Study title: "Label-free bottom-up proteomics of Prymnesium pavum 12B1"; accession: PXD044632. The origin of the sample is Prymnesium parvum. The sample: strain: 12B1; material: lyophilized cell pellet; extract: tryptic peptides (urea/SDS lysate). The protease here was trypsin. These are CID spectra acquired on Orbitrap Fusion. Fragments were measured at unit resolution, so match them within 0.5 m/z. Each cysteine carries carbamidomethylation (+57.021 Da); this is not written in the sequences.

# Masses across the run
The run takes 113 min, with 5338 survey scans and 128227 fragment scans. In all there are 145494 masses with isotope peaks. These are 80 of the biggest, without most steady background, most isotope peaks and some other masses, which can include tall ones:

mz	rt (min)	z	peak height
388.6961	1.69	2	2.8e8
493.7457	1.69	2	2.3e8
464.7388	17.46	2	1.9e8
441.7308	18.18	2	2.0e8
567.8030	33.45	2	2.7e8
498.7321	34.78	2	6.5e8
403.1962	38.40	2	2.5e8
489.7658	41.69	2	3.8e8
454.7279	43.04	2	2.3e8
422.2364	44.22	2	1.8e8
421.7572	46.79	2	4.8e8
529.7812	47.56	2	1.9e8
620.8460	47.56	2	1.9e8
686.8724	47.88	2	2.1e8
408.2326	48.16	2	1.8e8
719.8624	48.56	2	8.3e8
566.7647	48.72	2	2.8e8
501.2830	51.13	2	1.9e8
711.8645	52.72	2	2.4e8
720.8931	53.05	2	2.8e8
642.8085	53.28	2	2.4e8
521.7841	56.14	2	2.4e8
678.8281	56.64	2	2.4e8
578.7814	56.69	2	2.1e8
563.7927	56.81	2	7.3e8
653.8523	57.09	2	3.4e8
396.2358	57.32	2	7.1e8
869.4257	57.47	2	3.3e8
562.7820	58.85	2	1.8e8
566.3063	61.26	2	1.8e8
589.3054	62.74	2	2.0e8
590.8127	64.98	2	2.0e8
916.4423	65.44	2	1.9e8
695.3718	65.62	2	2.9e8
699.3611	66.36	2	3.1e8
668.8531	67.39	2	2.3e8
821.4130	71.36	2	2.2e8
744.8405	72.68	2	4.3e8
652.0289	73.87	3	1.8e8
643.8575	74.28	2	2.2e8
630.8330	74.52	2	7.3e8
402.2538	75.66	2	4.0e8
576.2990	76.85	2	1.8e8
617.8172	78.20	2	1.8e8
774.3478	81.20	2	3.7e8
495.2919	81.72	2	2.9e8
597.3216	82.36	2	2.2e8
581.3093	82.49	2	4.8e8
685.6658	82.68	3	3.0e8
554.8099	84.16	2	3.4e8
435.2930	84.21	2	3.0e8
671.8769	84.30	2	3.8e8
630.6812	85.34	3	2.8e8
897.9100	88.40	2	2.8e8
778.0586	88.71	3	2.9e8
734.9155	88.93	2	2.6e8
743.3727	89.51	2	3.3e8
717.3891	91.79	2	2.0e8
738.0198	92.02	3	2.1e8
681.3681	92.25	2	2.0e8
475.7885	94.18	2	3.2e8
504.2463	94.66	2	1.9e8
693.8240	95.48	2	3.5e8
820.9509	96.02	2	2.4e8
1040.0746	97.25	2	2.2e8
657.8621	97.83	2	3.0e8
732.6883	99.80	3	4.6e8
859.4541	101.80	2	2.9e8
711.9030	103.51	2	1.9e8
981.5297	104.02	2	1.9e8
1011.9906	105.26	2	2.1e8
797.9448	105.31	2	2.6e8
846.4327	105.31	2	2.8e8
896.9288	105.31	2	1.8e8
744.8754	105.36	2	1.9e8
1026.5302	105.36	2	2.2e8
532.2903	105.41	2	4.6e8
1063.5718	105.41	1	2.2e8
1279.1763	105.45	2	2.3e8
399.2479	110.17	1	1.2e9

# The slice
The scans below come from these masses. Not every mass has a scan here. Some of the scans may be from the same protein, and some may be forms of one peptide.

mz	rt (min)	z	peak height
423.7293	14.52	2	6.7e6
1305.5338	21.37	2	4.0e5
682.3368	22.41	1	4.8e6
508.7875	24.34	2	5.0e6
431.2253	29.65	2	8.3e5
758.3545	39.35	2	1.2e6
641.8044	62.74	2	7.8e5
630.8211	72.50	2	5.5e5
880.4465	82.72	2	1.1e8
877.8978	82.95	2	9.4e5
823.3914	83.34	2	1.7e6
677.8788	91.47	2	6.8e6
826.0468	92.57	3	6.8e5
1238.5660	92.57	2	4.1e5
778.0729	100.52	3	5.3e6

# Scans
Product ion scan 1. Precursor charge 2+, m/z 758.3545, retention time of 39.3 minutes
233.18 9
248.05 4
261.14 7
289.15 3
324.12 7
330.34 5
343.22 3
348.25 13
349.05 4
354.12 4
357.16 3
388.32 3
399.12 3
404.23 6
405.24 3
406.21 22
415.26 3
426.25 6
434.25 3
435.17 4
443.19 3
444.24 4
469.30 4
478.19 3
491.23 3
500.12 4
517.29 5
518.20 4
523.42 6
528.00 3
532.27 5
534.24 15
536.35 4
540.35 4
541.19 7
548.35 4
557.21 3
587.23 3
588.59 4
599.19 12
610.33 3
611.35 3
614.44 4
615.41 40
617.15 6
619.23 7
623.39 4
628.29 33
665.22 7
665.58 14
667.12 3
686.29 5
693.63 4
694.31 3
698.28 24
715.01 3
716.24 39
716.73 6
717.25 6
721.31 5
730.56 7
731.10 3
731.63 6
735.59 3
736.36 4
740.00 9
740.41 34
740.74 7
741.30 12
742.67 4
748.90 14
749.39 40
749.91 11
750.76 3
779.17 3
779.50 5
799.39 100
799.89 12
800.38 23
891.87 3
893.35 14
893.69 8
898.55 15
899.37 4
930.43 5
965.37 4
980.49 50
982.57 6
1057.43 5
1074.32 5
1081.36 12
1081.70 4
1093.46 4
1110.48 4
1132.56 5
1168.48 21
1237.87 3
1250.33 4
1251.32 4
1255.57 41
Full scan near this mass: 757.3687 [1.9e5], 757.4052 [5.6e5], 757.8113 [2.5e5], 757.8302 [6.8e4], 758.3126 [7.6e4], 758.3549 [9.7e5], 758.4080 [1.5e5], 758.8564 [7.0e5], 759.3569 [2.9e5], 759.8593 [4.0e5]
First choice: FLSSTSNNMQGTTK
Chance of being right: 0.99
From: Uncharacterized protein (AB1Y20_012735, A0AB34IJI3)
Fragment annotation: y9 at 980.49, y12 at 1255.57, precursor-H2O++ at 749.39, y12++ at 628.29, y4 at 406.21, y11 at 1168.48, y5 at 534.24, y8 at 893.35, b3 at 348.25, y10 at 1081.36, a2 at 233.18, b2 at 261.14, y6 at 665.22, y5-NH3 at 517.29, b10 at 1110.48, b9-NH3 at 965.37, b5 at 536.35, y2 at 248.05, b6 at 623.39, b4 at 435.17, b10-NH3 at 1093.46

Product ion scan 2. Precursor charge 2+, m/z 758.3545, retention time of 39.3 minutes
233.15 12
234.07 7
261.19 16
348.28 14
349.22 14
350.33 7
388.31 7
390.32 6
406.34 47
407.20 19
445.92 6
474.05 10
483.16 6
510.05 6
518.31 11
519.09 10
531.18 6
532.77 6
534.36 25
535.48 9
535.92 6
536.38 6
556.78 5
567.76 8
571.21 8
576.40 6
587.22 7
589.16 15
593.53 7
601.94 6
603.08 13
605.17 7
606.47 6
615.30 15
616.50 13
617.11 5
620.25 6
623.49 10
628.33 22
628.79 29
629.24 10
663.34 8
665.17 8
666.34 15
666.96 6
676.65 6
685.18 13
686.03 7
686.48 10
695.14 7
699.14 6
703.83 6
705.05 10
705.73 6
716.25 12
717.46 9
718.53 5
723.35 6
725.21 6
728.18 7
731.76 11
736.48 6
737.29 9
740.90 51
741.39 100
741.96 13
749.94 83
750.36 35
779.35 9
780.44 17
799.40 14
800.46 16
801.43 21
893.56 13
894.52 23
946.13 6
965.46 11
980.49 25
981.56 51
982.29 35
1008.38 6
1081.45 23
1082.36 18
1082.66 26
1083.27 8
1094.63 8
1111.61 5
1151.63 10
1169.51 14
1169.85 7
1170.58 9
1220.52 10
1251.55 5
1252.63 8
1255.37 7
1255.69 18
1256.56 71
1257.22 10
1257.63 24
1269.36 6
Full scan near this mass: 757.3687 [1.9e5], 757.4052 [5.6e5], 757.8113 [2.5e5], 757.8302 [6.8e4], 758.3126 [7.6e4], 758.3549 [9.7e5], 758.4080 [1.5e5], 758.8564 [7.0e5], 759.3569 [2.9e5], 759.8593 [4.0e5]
The same precursor as scan 1 and at about the same time. Shared peaks include scan 1's y4, y5, y6, y8, y9, y10, y12 and y12++.
First choice: FLSSTSNNMQGTTK
Chance of being right: 0.99
From: Uncharacterized protein (AB1Y20_012735, A0AB34IJI3)
Fragment annotation: y4 at 406.34, b9 at 982.29, y5 at 534.36, y9 at 980.49, y10 at 1081.45, y12++ at 628.33, y10 isotope at 1082.36, y12 at 1255.69, b2 at 261.19, y3 at 349.22, b3 at 348.28, y8 at 893.56, a2 at 233.15, b9-NH3 at 965.46, b5-H2O at 518.31, b6 at 623.49, y11-NH3 at 1151.63, y7 at 779.35, b7 at 737.29, y5 isotope at 535.48, y6 at 665.17, y4-H2O at 388.31, y7++ at 390.32, b12-NH3 at 1251.55

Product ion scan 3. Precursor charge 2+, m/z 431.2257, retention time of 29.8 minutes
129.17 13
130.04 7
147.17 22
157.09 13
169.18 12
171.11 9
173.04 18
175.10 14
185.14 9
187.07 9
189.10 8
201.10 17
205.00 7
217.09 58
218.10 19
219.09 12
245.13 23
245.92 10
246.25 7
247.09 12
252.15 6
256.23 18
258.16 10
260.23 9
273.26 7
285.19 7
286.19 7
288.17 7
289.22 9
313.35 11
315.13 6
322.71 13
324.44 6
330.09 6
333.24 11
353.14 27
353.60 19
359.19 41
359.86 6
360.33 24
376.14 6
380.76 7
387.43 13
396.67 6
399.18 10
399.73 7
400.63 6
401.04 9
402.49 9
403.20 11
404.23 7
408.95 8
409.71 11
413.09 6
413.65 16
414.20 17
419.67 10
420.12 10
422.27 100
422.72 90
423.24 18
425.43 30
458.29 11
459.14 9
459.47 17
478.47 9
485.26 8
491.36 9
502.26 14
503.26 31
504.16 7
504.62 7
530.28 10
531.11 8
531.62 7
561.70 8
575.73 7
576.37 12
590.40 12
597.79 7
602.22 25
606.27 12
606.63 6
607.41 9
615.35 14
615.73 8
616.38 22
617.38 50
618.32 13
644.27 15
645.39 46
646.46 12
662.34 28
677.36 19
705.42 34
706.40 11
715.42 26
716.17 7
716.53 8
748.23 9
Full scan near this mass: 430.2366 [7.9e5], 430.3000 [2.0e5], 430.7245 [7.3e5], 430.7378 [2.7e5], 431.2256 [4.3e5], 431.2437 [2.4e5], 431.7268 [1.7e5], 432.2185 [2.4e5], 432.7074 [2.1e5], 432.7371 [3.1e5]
First choice: no confident match

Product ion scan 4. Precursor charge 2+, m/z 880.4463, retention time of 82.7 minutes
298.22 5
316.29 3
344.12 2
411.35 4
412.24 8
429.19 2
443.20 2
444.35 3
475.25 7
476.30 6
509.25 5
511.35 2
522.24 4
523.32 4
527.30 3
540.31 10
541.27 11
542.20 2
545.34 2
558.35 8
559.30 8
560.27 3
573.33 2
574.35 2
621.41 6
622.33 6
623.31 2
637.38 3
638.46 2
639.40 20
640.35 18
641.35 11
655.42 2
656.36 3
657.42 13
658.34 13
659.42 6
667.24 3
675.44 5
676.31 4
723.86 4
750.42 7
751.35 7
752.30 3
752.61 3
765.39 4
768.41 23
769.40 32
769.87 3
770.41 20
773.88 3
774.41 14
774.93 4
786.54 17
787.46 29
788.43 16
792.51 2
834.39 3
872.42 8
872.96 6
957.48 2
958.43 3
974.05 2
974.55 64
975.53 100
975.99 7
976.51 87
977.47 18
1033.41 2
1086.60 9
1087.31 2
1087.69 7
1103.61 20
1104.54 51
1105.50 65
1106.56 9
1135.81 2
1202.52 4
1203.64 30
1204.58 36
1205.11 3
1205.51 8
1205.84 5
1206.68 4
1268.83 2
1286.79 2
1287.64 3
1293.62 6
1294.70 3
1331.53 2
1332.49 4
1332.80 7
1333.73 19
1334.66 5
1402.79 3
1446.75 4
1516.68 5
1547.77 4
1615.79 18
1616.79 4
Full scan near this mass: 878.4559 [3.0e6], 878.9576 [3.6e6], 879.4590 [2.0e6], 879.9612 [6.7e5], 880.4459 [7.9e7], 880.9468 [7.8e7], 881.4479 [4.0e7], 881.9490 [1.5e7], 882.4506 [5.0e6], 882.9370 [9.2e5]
First choice: TITLEVEPSDSIDNVK
Chance of being right: 0.99
From: rRNA 2'-O-methyltransferase fibrillarin (AB1Y20_006430, A0AB34J2Q3)
Fragment annotation: y9 at 974.55, b7-H2O at 768.41, y10 at 1103.61, b6-H2O at 639.40, b7 at 786.54, b6 at 657.42, b5-H2O at 540.31, y10-NH3 at 1086.60, b5 at 558.35, y4 at 475.25, b3-H2O at 298.22, y6 at 675.44, b4-H2O at 411.35, y11 at 1202.52, b3 at 316.29, b4 at 429.19, y9-NH3 at 957.48

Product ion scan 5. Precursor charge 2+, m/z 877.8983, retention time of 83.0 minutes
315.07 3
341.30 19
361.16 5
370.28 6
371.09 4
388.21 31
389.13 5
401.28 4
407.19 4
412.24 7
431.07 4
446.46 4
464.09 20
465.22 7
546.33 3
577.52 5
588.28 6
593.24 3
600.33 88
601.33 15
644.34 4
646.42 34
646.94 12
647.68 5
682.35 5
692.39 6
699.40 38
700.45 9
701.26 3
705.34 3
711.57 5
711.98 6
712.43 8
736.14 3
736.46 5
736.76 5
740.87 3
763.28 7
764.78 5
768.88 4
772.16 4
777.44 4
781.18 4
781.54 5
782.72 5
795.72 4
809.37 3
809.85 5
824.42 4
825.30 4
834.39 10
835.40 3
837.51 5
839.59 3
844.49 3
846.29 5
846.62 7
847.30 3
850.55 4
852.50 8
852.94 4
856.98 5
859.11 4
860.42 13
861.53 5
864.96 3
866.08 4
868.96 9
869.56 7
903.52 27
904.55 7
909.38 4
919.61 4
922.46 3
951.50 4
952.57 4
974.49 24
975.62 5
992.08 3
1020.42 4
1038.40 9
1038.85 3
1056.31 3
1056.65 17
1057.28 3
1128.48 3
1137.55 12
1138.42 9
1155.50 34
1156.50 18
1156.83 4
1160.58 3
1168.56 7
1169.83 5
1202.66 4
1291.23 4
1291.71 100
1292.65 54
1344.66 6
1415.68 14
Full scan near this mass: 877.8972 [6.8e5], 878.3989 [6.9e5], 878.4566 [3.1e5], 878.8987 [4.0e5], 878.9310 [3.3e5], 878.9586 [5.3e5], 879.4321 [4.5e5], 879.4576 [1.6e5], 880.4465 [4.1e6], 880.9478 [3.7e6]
First choice: MGSGMPGYAGFVPAQER
Chance of being right: 0.99
From: Uncharacterized protein (AB1Y20_012735, A0AB34IJI3)
Fragment annotation: y12 at 1291.71, y5 at 600.33, y12 isotope at 1292.65, y6 at 699.40, b12 at 1155.50, y12++ at 646.42, y8 at 903.52, y9 at 974.49, b5 at 464.09, b12 isotope at 1156.50, y5 isotope at 601.33, y10 at 1137.55, b9-H2O at 834.39, b11-H2O at 1038.40, y6 isotope at 700.45, y10 isotope at 1138.42, precursor-H2O++ at 868.96, b9 at 852.50, b8-H2O at 763.28, b5 isotope at 465.22, y8 isotope at 904.55, y6-NH3 at 682.35, y9 isotope at 975.62, b10 at 909.38, b4-H2O at 315.07, b9-H2O isotope at 835.40

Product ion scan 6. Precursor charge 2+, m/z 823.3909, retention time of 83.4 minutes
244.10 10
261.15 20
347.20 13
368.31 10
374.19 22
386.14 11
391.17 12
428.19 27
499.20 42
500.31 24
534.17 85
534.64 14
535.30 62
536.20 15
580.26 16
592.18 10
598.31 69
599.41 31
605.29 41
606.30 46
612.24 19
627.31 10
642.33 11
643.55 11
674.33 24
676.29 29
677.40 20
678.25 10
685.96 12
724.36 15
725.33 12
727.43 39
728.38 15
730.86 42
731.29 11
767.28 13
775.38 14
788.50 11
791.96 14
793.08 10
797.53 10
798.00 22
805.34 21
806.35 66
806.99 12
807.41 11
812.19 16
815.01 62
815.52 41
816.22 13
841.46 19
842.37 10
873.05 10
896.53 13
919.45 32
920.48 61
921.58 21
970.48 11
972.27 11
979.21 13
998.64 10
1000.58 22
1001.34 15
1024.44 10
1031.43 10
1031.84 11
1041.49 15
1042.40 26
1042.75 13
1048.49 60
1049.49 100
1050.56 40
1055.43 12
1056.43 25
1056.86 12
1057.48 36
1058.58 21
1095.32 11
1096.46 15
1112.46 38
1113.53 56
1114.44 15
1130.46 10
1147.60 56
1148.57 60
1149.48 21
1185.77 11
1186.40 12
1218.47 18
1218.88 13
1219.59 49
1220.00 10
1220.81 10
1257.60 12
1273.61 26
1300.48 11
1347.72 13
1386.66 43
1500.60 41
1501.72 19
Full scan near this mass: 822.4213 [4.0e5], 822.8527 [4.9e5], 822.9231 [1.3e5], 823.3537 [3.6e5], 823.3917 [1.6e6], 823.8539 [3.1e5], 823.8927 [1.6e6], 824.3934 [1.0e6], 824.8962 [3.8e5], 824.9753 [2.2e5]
First choice: ADIGAAVENEAACLNK
Chance of being right: 0.99
From: peptidylprolyl isomerase (AB1Y20_005427, A0AB34J6I3)
Fragment annotation: y4 at 534.17, b7 at 598.31, y9 at 1048.49, y10 at 1147.60, y14++ at 730.86, b6 at 499.20, y5 at 605.29, b8 at 727.43, b12 at 1112.46, y8 at 919.45, b7 isotope at 599.41, y6 at 676.29, b5 at 428.19, y3 at 374.19, y7 at 805.34, y2 at 261.15, b9 at 841.46, y11 at 1218.47, b7-H2O at 580.26, b8 isotope at 728.38, b11 at 1041.49, b10 at 970.48, b9 isotope at 842.37, y2-NH3 at 244.10, b11-NH3 at 1024.44, y9-NH3 at 1031.43, y10-NH3 at 1130.46

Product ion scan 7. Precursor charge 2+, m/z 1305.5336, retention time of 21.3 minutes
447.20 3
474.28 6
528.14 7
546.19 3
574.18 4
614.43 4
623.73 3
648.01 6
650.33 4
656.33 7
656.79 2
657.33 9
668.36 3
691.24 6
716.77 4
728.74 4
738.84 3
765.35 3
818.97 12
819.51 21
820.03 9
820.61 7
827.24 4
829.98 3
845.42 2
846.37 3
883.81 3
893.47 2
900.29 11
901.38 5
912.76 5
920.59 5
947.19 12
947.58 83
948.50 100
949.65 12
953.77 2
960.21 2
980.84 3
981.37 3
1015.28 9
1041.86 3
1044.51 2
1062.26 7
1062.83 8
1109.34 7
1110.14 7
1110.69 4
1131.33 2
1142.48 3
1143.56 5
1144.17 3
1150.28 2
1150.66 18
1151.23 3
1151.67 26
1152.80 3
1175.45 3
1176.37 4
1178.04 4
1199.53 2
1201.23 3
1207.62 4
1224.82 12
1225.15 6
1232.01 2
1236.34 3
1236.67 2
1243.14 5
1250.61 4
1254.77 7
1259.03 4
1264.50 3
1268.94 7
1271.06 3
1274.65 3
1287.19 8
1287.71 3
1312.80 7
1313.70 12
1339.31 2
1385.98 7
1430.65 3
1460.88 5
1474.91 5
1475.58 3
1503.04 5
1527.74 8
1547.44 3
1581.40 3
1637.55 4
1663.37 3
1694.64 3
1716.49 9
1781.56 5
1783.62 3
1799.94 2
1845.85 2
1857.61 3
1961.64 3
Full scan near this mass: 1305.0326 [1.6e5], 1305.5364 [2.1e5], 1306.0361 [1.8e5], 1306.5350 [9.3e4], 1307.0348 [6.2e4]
First choice: no confident match

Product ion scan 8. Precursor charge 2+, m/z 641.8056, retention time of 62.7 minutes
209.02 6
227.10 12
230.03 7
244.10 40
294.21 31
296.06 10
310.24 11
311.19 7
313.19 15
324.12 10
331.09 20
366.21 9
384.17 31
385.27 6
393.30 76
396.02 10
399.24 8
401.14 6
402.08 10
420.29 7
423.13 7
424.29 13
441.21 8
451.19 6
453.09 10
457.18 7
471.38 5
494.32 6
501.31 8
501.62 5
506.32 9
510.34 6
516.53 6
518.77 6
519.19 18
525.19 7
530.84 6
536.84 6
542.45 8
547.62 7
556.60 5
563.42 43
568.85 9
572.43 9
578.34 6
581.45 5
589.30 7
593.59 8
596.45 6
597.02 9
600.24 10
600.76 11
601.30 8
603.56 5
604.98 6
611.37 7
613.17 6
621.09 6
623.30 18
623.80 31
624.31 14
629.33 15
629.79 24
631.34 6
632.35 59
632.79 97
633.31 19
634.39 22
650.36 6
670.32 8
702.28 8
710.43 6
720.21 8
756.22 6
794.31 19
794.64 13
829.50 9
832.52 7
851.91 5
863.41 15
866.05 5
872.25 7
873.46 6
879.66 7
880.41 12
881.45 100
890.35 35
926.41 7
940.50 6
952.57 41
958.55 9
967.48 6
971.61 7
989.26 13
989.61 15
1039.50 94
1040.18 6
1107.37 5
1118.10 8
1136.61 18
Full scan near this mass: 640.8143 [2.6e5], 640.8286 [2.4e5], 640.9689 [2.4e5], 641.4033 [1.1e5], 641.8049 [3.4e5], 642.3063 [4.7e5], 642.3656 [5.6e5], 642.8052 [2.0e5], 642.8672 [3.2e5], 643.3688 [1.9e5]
First choice: DQSASCAGIVFK
Chance of being right: 0.99
From: peptidylprolyl isomerase (AB1Y20_005427, A0AB34J6I3)
Fragment annotation: y8 at 881.45, precursor-H2O++ at 632.79, y10 at 1039.50, y3 at 393.30, y5 at 563.42, y9 at 952.57, b2 at 244.10, b9 at 890.35, b4-H2O at 384.17, y2 at 294.21, y6 at 634.39, b3 at 331.09, y7 at 794.31, b11 at 1136.61, y8-H2O at 863.41, b3-H2O at 313.19, b2-NH3 at 227.10, b4 at 402.08, y4 at 506.32, y8++ at 441.21, b7 at 720.21, b7-H2O at 702.28

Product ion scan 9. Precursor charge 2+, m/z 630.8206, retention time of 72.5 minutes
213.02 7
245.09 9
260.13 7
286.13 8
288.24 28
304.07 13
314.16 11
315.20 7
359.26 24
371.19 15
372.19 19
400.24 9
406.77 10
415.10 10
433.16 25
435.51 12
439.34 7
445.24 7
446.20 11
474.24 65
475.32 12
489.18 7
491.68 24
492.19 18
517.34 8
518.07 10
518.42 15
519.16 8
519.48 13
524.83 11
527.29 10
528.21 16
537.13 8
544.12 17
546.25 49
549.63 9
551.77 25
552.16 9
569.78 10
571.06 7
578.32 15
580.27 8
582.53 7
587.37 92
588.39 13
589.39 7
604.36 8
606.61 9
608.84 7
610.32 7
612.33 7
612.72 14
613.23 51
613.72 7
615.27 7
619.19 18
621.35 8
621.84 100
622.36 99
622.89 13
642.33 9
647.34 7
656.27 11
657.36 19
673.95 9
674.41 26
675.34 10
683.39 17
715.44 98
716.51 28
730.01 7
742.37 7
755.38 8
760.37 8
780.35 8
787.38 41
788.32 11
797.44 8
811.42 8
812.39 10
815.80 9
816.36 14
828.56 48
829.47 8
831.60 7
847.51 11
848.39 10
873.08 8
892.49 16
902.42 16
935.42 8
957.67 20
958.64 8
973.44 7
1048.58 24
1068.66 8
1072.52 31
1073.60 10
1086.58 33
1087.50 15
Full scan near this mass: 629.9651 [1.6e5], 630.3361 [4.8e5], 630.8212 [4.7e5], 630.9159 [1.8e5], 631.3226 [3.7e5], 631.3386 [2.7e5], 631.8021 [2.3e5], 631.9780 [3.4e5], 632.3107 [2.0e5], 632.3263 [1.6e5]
First choice: TSDELQLDAIR
Chance of being right: 0.99
From: Uncharacterized protein (AB1Y20_000991, A0AB34K6F8)
Fragment annotation: precursor-H2O++ at 621.84, y6 at 715.44, y5 at 587.37, y4 at 474.24, b5 at 546.25, y7 at 828.56, b7 at 787.38, b10 at 1086.58, y9 at 1072.52, y6 isotope at 716.51, y2 at 288.24, b6 at 674.41, b4 at 433.16, y3 at 359.26, y8 at 957.67, b8 at 902.42, b5-H2O at 528.21, b10 isotope at 1087.50, y5 isotope at 588.39, b3 at 304.07, y4 isotope at 475.32, b6-H2O at 656.27, b7 isotope at 788.32, y9 isotope at 1073.60, b6 isotope at 675.34, b4-H2O or y7++ at 415.10, b3-H2O at 286.13, y10++ at 580.27, y7 isotope at 829.47, y8 isotope at 958.64, y7-NH3 at 811.42, b10-H2O at 1068.66, b9 at 973.44

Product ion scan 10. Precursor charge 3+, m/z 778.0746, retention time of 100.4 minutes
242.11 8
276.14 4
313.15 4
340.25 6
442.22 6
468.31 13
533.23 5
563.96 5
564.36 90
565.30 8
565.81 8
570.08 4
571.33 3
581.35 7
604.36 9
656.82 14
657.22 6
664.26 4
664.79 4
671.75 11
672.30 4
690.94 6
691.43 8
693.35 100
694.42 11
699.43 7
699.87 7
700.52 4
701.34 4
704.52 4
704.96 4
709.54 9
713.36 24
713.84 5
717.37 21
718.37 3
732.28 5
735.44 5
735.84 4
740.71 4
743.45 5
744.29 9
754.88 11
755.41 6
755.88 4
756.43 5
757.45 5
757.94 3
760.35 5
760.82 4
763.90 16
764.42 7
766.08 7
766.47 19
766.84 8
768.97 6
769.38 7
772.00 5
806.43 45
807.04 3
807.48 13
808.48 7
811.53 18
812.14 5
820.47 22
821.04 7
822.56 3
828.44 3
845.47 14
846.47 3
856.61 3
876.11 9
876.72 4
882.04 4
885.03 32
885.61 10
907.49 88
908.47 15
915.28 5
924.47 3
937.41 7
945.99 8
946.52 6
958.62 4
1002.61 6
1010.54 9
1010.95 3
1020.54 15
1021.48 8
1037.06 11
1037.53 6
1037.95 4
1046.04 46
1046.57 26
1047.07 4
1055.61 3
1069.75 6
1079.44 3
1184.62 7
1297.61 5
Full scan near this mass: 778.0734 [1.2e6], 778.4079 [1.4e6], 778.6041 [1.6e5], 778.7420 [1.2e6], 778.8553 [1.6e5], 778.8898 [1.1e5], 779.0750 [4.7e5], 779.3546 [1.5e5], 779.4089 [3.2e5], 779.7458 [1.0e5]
First choice: LQAEQFKPLEQLTLEPYER
Chance of being right: 0.99
From: rRNA 2'-O-methyltransferase fibrillarin (AB1Y20_006430, A0AB34J2Q3)
Fragment annotation: y5 at 693.35, y4 at 564.36, y7 at 907.49, y17++ at 1046.04, y6 at 806.43, b15++ at 885.03, b12++ at 713.36, b14++ at 820.47, b6 at 717.37, b14-H2O++ at 811.53, b13++ at 763.90, y7 isotope at 908.47, y8 at 1020.54, b11++ at 656.82, b7 at 845.47, y17-H2O++ at 1037.06, b13-H2O++ at 754.88, y5 isotope at 694.42, y12++ at 744.29, y16++ at 1010.54, b15-H2O++ at 876.11, y8 isotope at 1021.48, b2 at 242.11, y9-H2O++ at 565.81, y4 isotope at 565.30, y15++ at 945.99, b10 at 1184.62, b4 at 442.22, b3 at 313.15, y14++ at 882.04, b9 at 1055.61, b7-NH3 at 828.44, b6 isotope at 718.37, b7 isotope at 846.47

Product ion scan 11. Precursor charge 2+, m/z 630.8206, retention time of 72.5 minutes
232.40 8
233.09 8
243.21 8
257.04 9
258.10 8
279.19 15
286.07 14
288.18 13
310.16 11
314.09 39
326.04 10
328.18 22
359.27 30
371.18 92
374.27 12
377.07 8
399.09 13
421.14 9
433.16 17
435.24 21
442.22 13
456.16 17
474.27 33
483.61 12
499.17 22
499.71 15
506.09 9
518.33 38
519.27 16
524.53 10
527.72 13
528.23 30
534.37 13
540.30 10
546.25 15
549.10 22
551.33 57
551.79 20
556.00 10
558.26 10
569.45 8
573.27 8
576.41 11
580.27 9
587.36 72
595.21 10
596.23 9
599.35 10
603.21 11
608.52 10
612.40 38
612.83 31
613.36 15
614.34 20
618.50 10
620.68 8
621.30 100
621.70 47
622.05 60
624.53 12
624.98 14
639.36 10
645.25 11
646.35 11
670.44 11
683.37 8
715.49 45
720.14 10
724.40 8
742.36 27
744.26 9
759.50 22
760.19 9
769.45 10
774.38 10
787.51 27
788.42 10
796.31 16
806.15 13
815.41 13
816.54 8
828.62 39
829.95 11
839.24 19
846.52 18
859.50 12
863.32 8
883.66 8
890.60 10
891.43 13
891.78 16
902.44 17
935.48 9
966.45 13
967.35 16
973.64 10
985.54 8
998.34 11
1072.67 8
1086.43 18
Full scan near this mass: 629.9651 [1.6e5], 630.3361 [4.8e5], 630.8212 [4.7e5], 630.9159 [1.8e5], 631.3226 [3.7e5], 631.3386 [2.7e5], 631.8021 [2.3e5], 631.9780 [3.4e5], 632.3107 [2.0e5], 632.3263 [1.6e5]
The same precursor as scan 9 and at about the same time. The peaks in common include that scan's b8, y2, y3, y4, y5, y6, y7 and y9.
First choice: TSDELQLDAIR
Chance of being right: 0.99
From: Uncharacterized protein (AB1Y20_000991, A0AB34K6F8)
Fragment annotation: y5 at 587.36, precursor-H2O++ at 622.05, y6 at 715.49, y7 at 828.62, y4 at 474.27, b5-H2O at 528.23, y3 at 359.27, b7 at 787.51, b8 at 902.44, b4 at 433.16, b5 at 546.25, b3-H2O at 286.07, y2 at 288.18, b7 isotope at 788.42, b7-H2O at 769.45, y9 at 1072.67

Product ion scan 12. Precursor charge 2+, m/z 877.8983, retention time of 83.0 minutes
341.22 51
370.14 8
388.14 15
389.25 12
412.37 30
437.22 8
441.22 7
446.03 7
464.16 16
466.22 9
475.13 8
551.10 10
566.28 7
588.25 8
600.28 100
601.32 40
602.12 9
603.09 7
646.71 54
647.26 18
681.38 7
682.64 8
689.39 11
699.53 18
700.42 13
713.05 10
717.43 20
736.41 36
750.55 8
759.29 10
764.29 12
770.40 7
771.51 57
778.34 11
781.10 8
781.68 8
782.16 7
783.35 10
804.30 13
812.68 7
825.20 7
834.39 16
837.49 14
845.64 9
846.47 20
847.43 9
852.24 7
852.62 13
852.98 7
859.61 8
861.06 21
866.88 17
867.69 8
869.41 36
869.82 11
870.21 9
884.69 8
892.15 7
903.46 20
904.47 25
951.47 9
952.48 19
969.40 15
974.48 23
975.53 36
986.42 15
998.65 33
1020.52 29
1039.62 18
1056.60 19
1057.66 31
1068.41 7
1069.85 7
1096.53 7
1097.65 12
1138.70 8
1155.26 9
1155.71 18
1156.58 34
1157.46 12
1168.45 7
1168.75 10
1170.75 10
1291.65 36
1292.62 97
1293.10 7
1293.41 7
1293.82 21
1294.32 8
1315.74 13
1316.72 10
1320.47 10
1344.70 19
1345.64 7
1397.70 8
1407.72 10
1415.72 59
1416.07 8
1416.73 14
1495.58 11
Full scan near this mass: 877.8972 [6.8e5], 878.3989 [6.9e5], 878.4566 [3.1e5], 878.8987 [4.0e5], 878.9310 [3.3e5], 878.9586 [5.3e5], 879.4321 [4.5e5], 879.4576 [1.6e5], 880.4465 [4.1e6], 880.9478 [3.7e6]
Same precursor as scan 5 and at about the same time. The peaks in common include that scan's b5, b9, y5, y6, y8, y9, y12 and y12++.
First choice: MGSGMPGYAGFVPAQER
Chance of being right: 0.90
From: Uncharacterized protein (AB1Y20_012735, A0AB34IJI3)
Fragment annotation: y5 at 600.28, y12++ at 646.71, y5 isotope at 601.32, y12 at 1291.65, y9 at 974.48, y8 at 903.46, y7 at 846.47, y6 at 699.53, b5 at 464.16, b9-H2O at 834.39, y7 isotope at 847.43, b5-H2O at 446.03, b9 at 852.24, y6-H2O at 681.38

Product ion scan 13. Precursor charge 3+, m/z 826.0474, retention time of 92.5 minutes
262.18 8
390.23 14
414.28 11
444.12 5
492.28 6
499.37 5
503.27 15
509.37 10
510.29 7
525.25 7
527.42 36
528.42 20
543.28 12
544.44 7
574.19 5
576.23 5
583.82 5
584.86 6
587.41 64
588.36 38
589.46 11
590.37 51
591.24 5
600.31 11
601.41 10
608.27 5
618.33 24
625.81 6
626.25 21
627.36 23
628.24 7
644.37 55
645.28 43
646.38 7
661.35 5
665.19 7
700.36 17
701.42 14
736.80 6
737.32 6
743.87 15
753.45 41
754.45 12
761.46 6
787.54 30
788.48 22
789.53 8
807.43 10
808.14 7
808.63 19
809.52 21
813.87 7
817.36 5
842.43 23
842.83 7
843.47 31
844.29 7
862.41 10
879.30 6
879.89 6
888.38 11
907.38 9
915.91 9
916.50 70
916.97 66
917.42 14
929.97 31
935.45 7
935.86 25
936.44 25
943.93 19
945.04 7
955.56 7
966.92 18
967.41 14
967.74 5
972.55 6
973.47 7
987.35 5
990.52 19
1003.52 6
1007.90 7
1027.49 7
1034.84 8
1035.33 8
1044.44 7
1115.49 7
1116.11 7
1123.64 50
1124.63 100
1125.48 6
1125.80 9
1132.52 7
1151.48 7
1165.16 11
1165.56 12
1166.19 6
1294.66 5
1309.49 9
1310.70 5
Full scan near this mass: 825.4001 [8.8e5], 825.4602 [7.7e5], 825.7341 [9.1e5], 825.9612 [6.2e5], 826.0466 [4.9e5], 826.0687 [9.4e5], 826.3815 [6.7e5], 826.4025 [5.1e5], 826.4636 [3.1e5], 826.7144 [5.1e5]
First choice: FNSIGVSDGISNGTDGMAYSLQSR
Chance of being right: 0.90
From: dihydroxy-acid dehydratase (AB1Y20_002316, A0AB34J8S5)
Fragment annotation: b12-H2O++ at 587.41, y5 at 590.37, y6 at 753.45, y18++ at 929.97, b6 at 618.33, b10 at 990.52, b19++ at 943.93, y13++ at 700.36, y14++ at 743.87, y4 at 503.27, y3 at 390.23, y6 isotope at 754.45, b6-H2O at 600.31, y23++ at 1165.16, b18++ at 862.41, y7-NH3 at 807.43, y20++ at 1007.90, y8 at 955.56, b10-NH3 at 973.47, b16++ at 761.46, b10-H2O at 972.55, y5 isotope at 591.24

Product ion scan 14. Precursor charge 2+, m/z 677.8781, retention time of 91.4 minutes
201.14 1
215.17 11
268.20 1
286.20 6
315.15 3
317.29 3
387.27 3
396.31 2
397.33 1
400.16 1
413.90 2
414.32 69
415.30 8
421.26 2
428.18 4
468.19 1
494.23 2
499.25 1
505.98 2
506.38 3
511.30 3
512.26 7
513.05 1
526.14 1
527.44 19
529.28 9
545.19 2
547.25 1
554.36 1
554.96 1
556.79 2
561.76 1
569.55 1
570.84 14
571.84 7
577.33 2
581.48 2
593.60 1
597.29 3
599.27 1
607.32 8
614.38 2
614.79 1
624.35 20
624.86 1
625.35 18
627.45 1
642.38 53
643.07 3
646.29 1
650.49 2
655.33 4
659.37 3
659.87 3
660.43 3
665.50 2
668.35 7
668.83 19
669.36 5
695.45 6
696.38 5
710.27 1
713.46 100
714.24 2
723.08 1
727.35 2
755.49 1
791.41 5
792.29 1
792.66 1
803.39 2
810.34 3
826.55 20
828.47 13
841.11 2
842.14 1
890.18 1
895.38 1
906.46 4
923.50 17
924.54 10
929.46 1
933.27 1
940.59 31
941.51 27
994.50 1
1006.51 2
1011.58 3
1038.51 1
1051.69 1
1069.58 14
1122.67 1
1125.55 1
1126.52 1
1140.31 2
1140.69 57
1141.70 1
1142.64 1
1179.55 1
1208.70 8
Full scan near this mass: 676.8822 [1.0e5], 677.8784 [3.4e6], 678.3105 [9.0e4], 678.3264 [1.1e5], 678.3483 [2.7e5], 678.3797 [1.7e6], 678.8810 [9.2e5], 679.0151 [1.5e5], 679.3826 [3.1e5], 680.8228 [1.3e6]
First choice: TIAENIADLPGLK
Chance of being right: 0.99
From: dihydroxy-acid dehydratase (AB1Y20_002316, A0AB34J8S5)
Fragment annotation: y7 at 713.46, y4 at 414.32, y11 at 1140.69, y6 at 642.38, y9 at 940.59, y8 at 826.55, b6-H2O at 624.35, y5 at 527.44, precursor-H2O++ at 668.83, b9-H2O at 923.50, y10 at 1069.58, y11++ at 570.84, b8 at 828.47, b2 at 215.17, b5 at 529.28, b4 at 415.30, b12 at 1208.70, b5-NH3 at 512.26, b3 at 286.20, b8-H2O at 810.34, a4 at 387.27, b5-H2O at 511.30, y3 at 317.29, a6 at 614.38, y8++ at 413.90, y11 isotope at 1141.70

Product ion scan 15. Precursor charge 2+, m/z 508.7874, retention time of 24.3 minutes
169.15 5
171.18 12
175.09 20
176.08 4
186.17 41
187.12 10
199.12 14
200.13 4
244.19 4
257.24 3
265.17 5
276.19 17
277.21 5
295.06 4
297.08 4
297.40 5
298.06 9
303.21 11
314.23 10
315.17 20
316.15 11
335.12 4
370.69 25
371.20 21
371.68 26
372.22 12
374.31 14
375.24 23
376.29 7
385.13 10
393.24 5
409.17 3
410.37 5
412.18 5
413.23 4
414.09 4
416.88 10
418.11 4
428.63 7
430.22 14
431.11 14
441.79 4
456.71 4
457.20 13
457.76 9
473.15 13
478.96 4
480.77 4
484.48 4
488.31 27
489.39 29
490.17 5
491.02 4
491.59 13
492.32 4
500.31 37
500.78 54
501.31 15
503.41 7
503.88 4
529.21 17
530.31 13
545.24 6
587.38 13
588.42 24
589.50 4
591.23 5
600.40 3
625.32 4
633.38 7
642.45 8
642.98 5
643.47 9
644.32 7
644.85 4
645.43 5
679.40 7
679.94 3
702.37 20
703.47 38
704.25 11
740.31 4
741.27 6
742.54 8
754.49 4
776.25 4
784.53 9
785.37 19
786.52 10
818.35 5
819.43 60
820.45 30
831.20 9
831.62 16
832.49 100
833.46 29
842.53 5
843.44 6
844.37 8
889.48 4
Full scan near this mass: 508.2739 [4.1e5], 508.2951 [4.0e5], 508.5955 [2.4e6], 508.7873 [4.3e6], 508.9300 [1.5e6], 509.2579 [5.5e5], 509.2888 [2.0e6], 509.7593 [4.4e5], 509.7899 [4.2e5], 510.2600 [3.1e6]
First choice: GKEDVLVTR
Chance of being right: 0.99
From: rRNA 2'-O-methyltransferase fibrillarin (AB1Y20_006430, A0AB34J2Q3)
Fragment annotation: precursor-NH3++ at 500.78, b2 at 186.17, y4 at 488.31, y3 at 375.24, b3 at 315.17, y1 at 175.09, y6 at 702.37, y2 at 276.19, b5 at 529.21, b4 at 430.22, y5 at 587.38, b3-NH3 at 298.06, b6 at 642.45, y3 isotope at 376.29, b4-H2O at 412.18, b8 at 842.53, b2-NH3 at 169.15, b6-NH3 at 625.32, b3-H2O at 297.08

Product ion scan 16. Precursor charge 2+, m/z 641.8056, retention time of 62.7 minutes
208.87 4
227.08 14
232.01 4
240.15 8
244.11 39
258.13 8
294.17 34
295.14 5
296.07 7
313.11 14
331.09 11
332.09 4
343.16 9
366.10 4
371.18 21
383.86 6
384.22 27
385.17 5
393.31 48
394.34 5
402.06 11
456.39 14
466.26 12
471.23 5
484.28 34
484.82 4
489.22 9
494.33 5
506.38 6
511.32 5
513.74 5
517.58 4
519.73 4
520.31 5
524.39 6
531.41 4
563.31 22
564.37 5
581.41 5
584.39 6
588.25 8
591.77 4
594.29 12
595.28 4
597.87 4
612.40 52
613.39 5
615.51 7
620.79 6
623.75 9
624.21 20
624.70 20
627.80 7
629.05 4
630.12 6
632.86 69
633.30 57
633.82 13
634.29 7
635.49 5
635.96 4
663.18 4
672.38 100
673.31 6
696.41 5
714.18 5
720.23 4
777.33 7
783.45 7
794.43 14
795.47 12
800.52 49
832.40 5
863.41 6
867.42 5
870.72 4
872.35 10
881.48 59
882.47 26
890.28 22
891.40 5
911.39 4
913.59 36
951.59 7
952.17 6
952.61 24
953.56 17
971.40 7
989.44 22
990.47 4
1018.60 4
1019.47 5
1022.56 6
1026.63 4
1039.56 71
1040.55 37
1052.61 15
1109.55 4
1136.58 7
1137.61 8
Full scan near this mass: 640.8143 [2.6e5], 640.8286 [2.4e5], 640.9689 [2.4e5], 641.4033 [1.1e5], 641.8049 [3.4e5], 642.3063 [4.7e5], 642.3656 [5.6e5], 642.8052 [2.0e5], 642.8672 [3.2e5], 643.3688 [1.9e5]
Same precursor as scan 8 and at about the same time. Shared peaks include scan 8's y2, y3, y4, y5, y7, y8, y9 and y10.
First choice: DQSASCAGIVFK
Chance of being right: 0.99
From: peptidylprolyl isomerase (AB1Y20_005427, A0AB34J6I3)
Fragment annotation: y10 at 1039.56, precursor-H2O++ at 632.86, y8 at 881.48, y3 at 393.31, b2 at 244.11, y10 isotope at 1040.55, y2 at 294.17, b4-H2O at 384.22, y8 isotope at 882.47, y9 at 952.61, y5 at 563.31, b10 at 989.44, b9 at 890.28, y9 isotope at 953.56, y7 at 794.43, b3-H2O at 313.11, b2-NH3 at 227.08, b3 at 331.09, b4 at 402.06, b9-H2O at 872.35, b5 at 489.22, b10-H2O at 971.40, b8 at 777.33, b11 at 1136.58, y10-NH3 at 1022.56, y4 at 506.38, y8-H2O at 863.41, y3 isotope at 394.34, b9 isotope at 891.40, y10++ at 520.31, y5 isotope at 564.37, b5-H2O at 471.23, b10 isotope at 990.47, b7 at 720.23

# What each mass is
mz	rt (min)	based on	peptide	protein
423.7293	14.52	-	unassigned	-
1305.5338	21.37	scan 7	unassigned	-
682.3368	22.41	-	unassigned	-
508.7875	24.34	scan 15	GKEDVLVTR	rRNA 2'-O-methyltransferase fibrillarin (A0AB34J2Q3)
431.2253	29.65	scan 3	unassigned	-
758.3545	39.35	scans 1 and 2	FLSSTSNNMQGTTK	Uncharacterized protein (A0AB34IJI3)
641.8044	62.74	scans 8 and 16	DQSASCAGIVFK	peptidylprolyl isomerase (A0AB34J6I3)
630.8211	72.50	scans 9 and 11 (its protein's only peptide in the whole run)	TSDELQLDAIR	Uncharacterized protein (A0AB34K6F8) (rests on one peptide)
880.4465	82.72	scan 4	TITLEVEPSDSIDNVK	rRNA 2'-O-methyltransferase fibrillarin (A0AB34J2Q3)
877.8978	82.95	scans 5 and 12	MGSGMPGYAGFVPAQER	Uncharacterized protein (A0AB34IJI3)
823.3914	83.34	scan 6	ADIGAAVENEAACLNK	peptidylprolyl isomerase (A0AB34J6I3)
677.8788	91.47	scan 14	TIAENIADLPGLK	dihydroxy-acid dehydratase (A0AB34J8S5)
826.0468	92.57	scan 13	FNSIGVSDGISNGTDGMAYSLQSR	dihydroxy-acid dehydratase (A0AB34J8S5)
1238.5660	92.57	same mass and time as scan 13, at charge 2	FNSIGVSDGISNGTDGMAYSLQSR	dihydroxy-acid dehydratase (A0AB34J8S5)
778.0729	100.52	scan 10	LQAEQFKPLEQLTLEPYER	rRNA 2'-O-methyltransferase fibrillarin (A0AB34J2Q3)

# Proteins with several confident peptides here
- Scans 1, 2, 5 and 12: 2 peptides of Uncharacterized protein (AB1Y20_012735, A0AB34IJI3). These scans cover residues 11-27 and 227-240 of its 403 residues.
- Scans 4, 10 and 15: 3 peptides of rRNA 2'-O-methyltransferase fibrillarin (AB1Y20_006430, A0AB34J2Q3). These scans cover residues 12-27, 148-156 and 337-355 of its 373 residues.
- Scans 6, 8 and 16: 2 peptides of peptidylprolyl isomerase (AB1Y20_005427, A0AB34J6I3). These scans cover residues 212-239 of its 299 residues.
- Scans 13 and 14: 2 peptides of dihydroxy-acid dehydratase (AB1Y20_002316, A0AB34J8S5). These scans cover residues 129-152 and 415-427 of its 625 residues.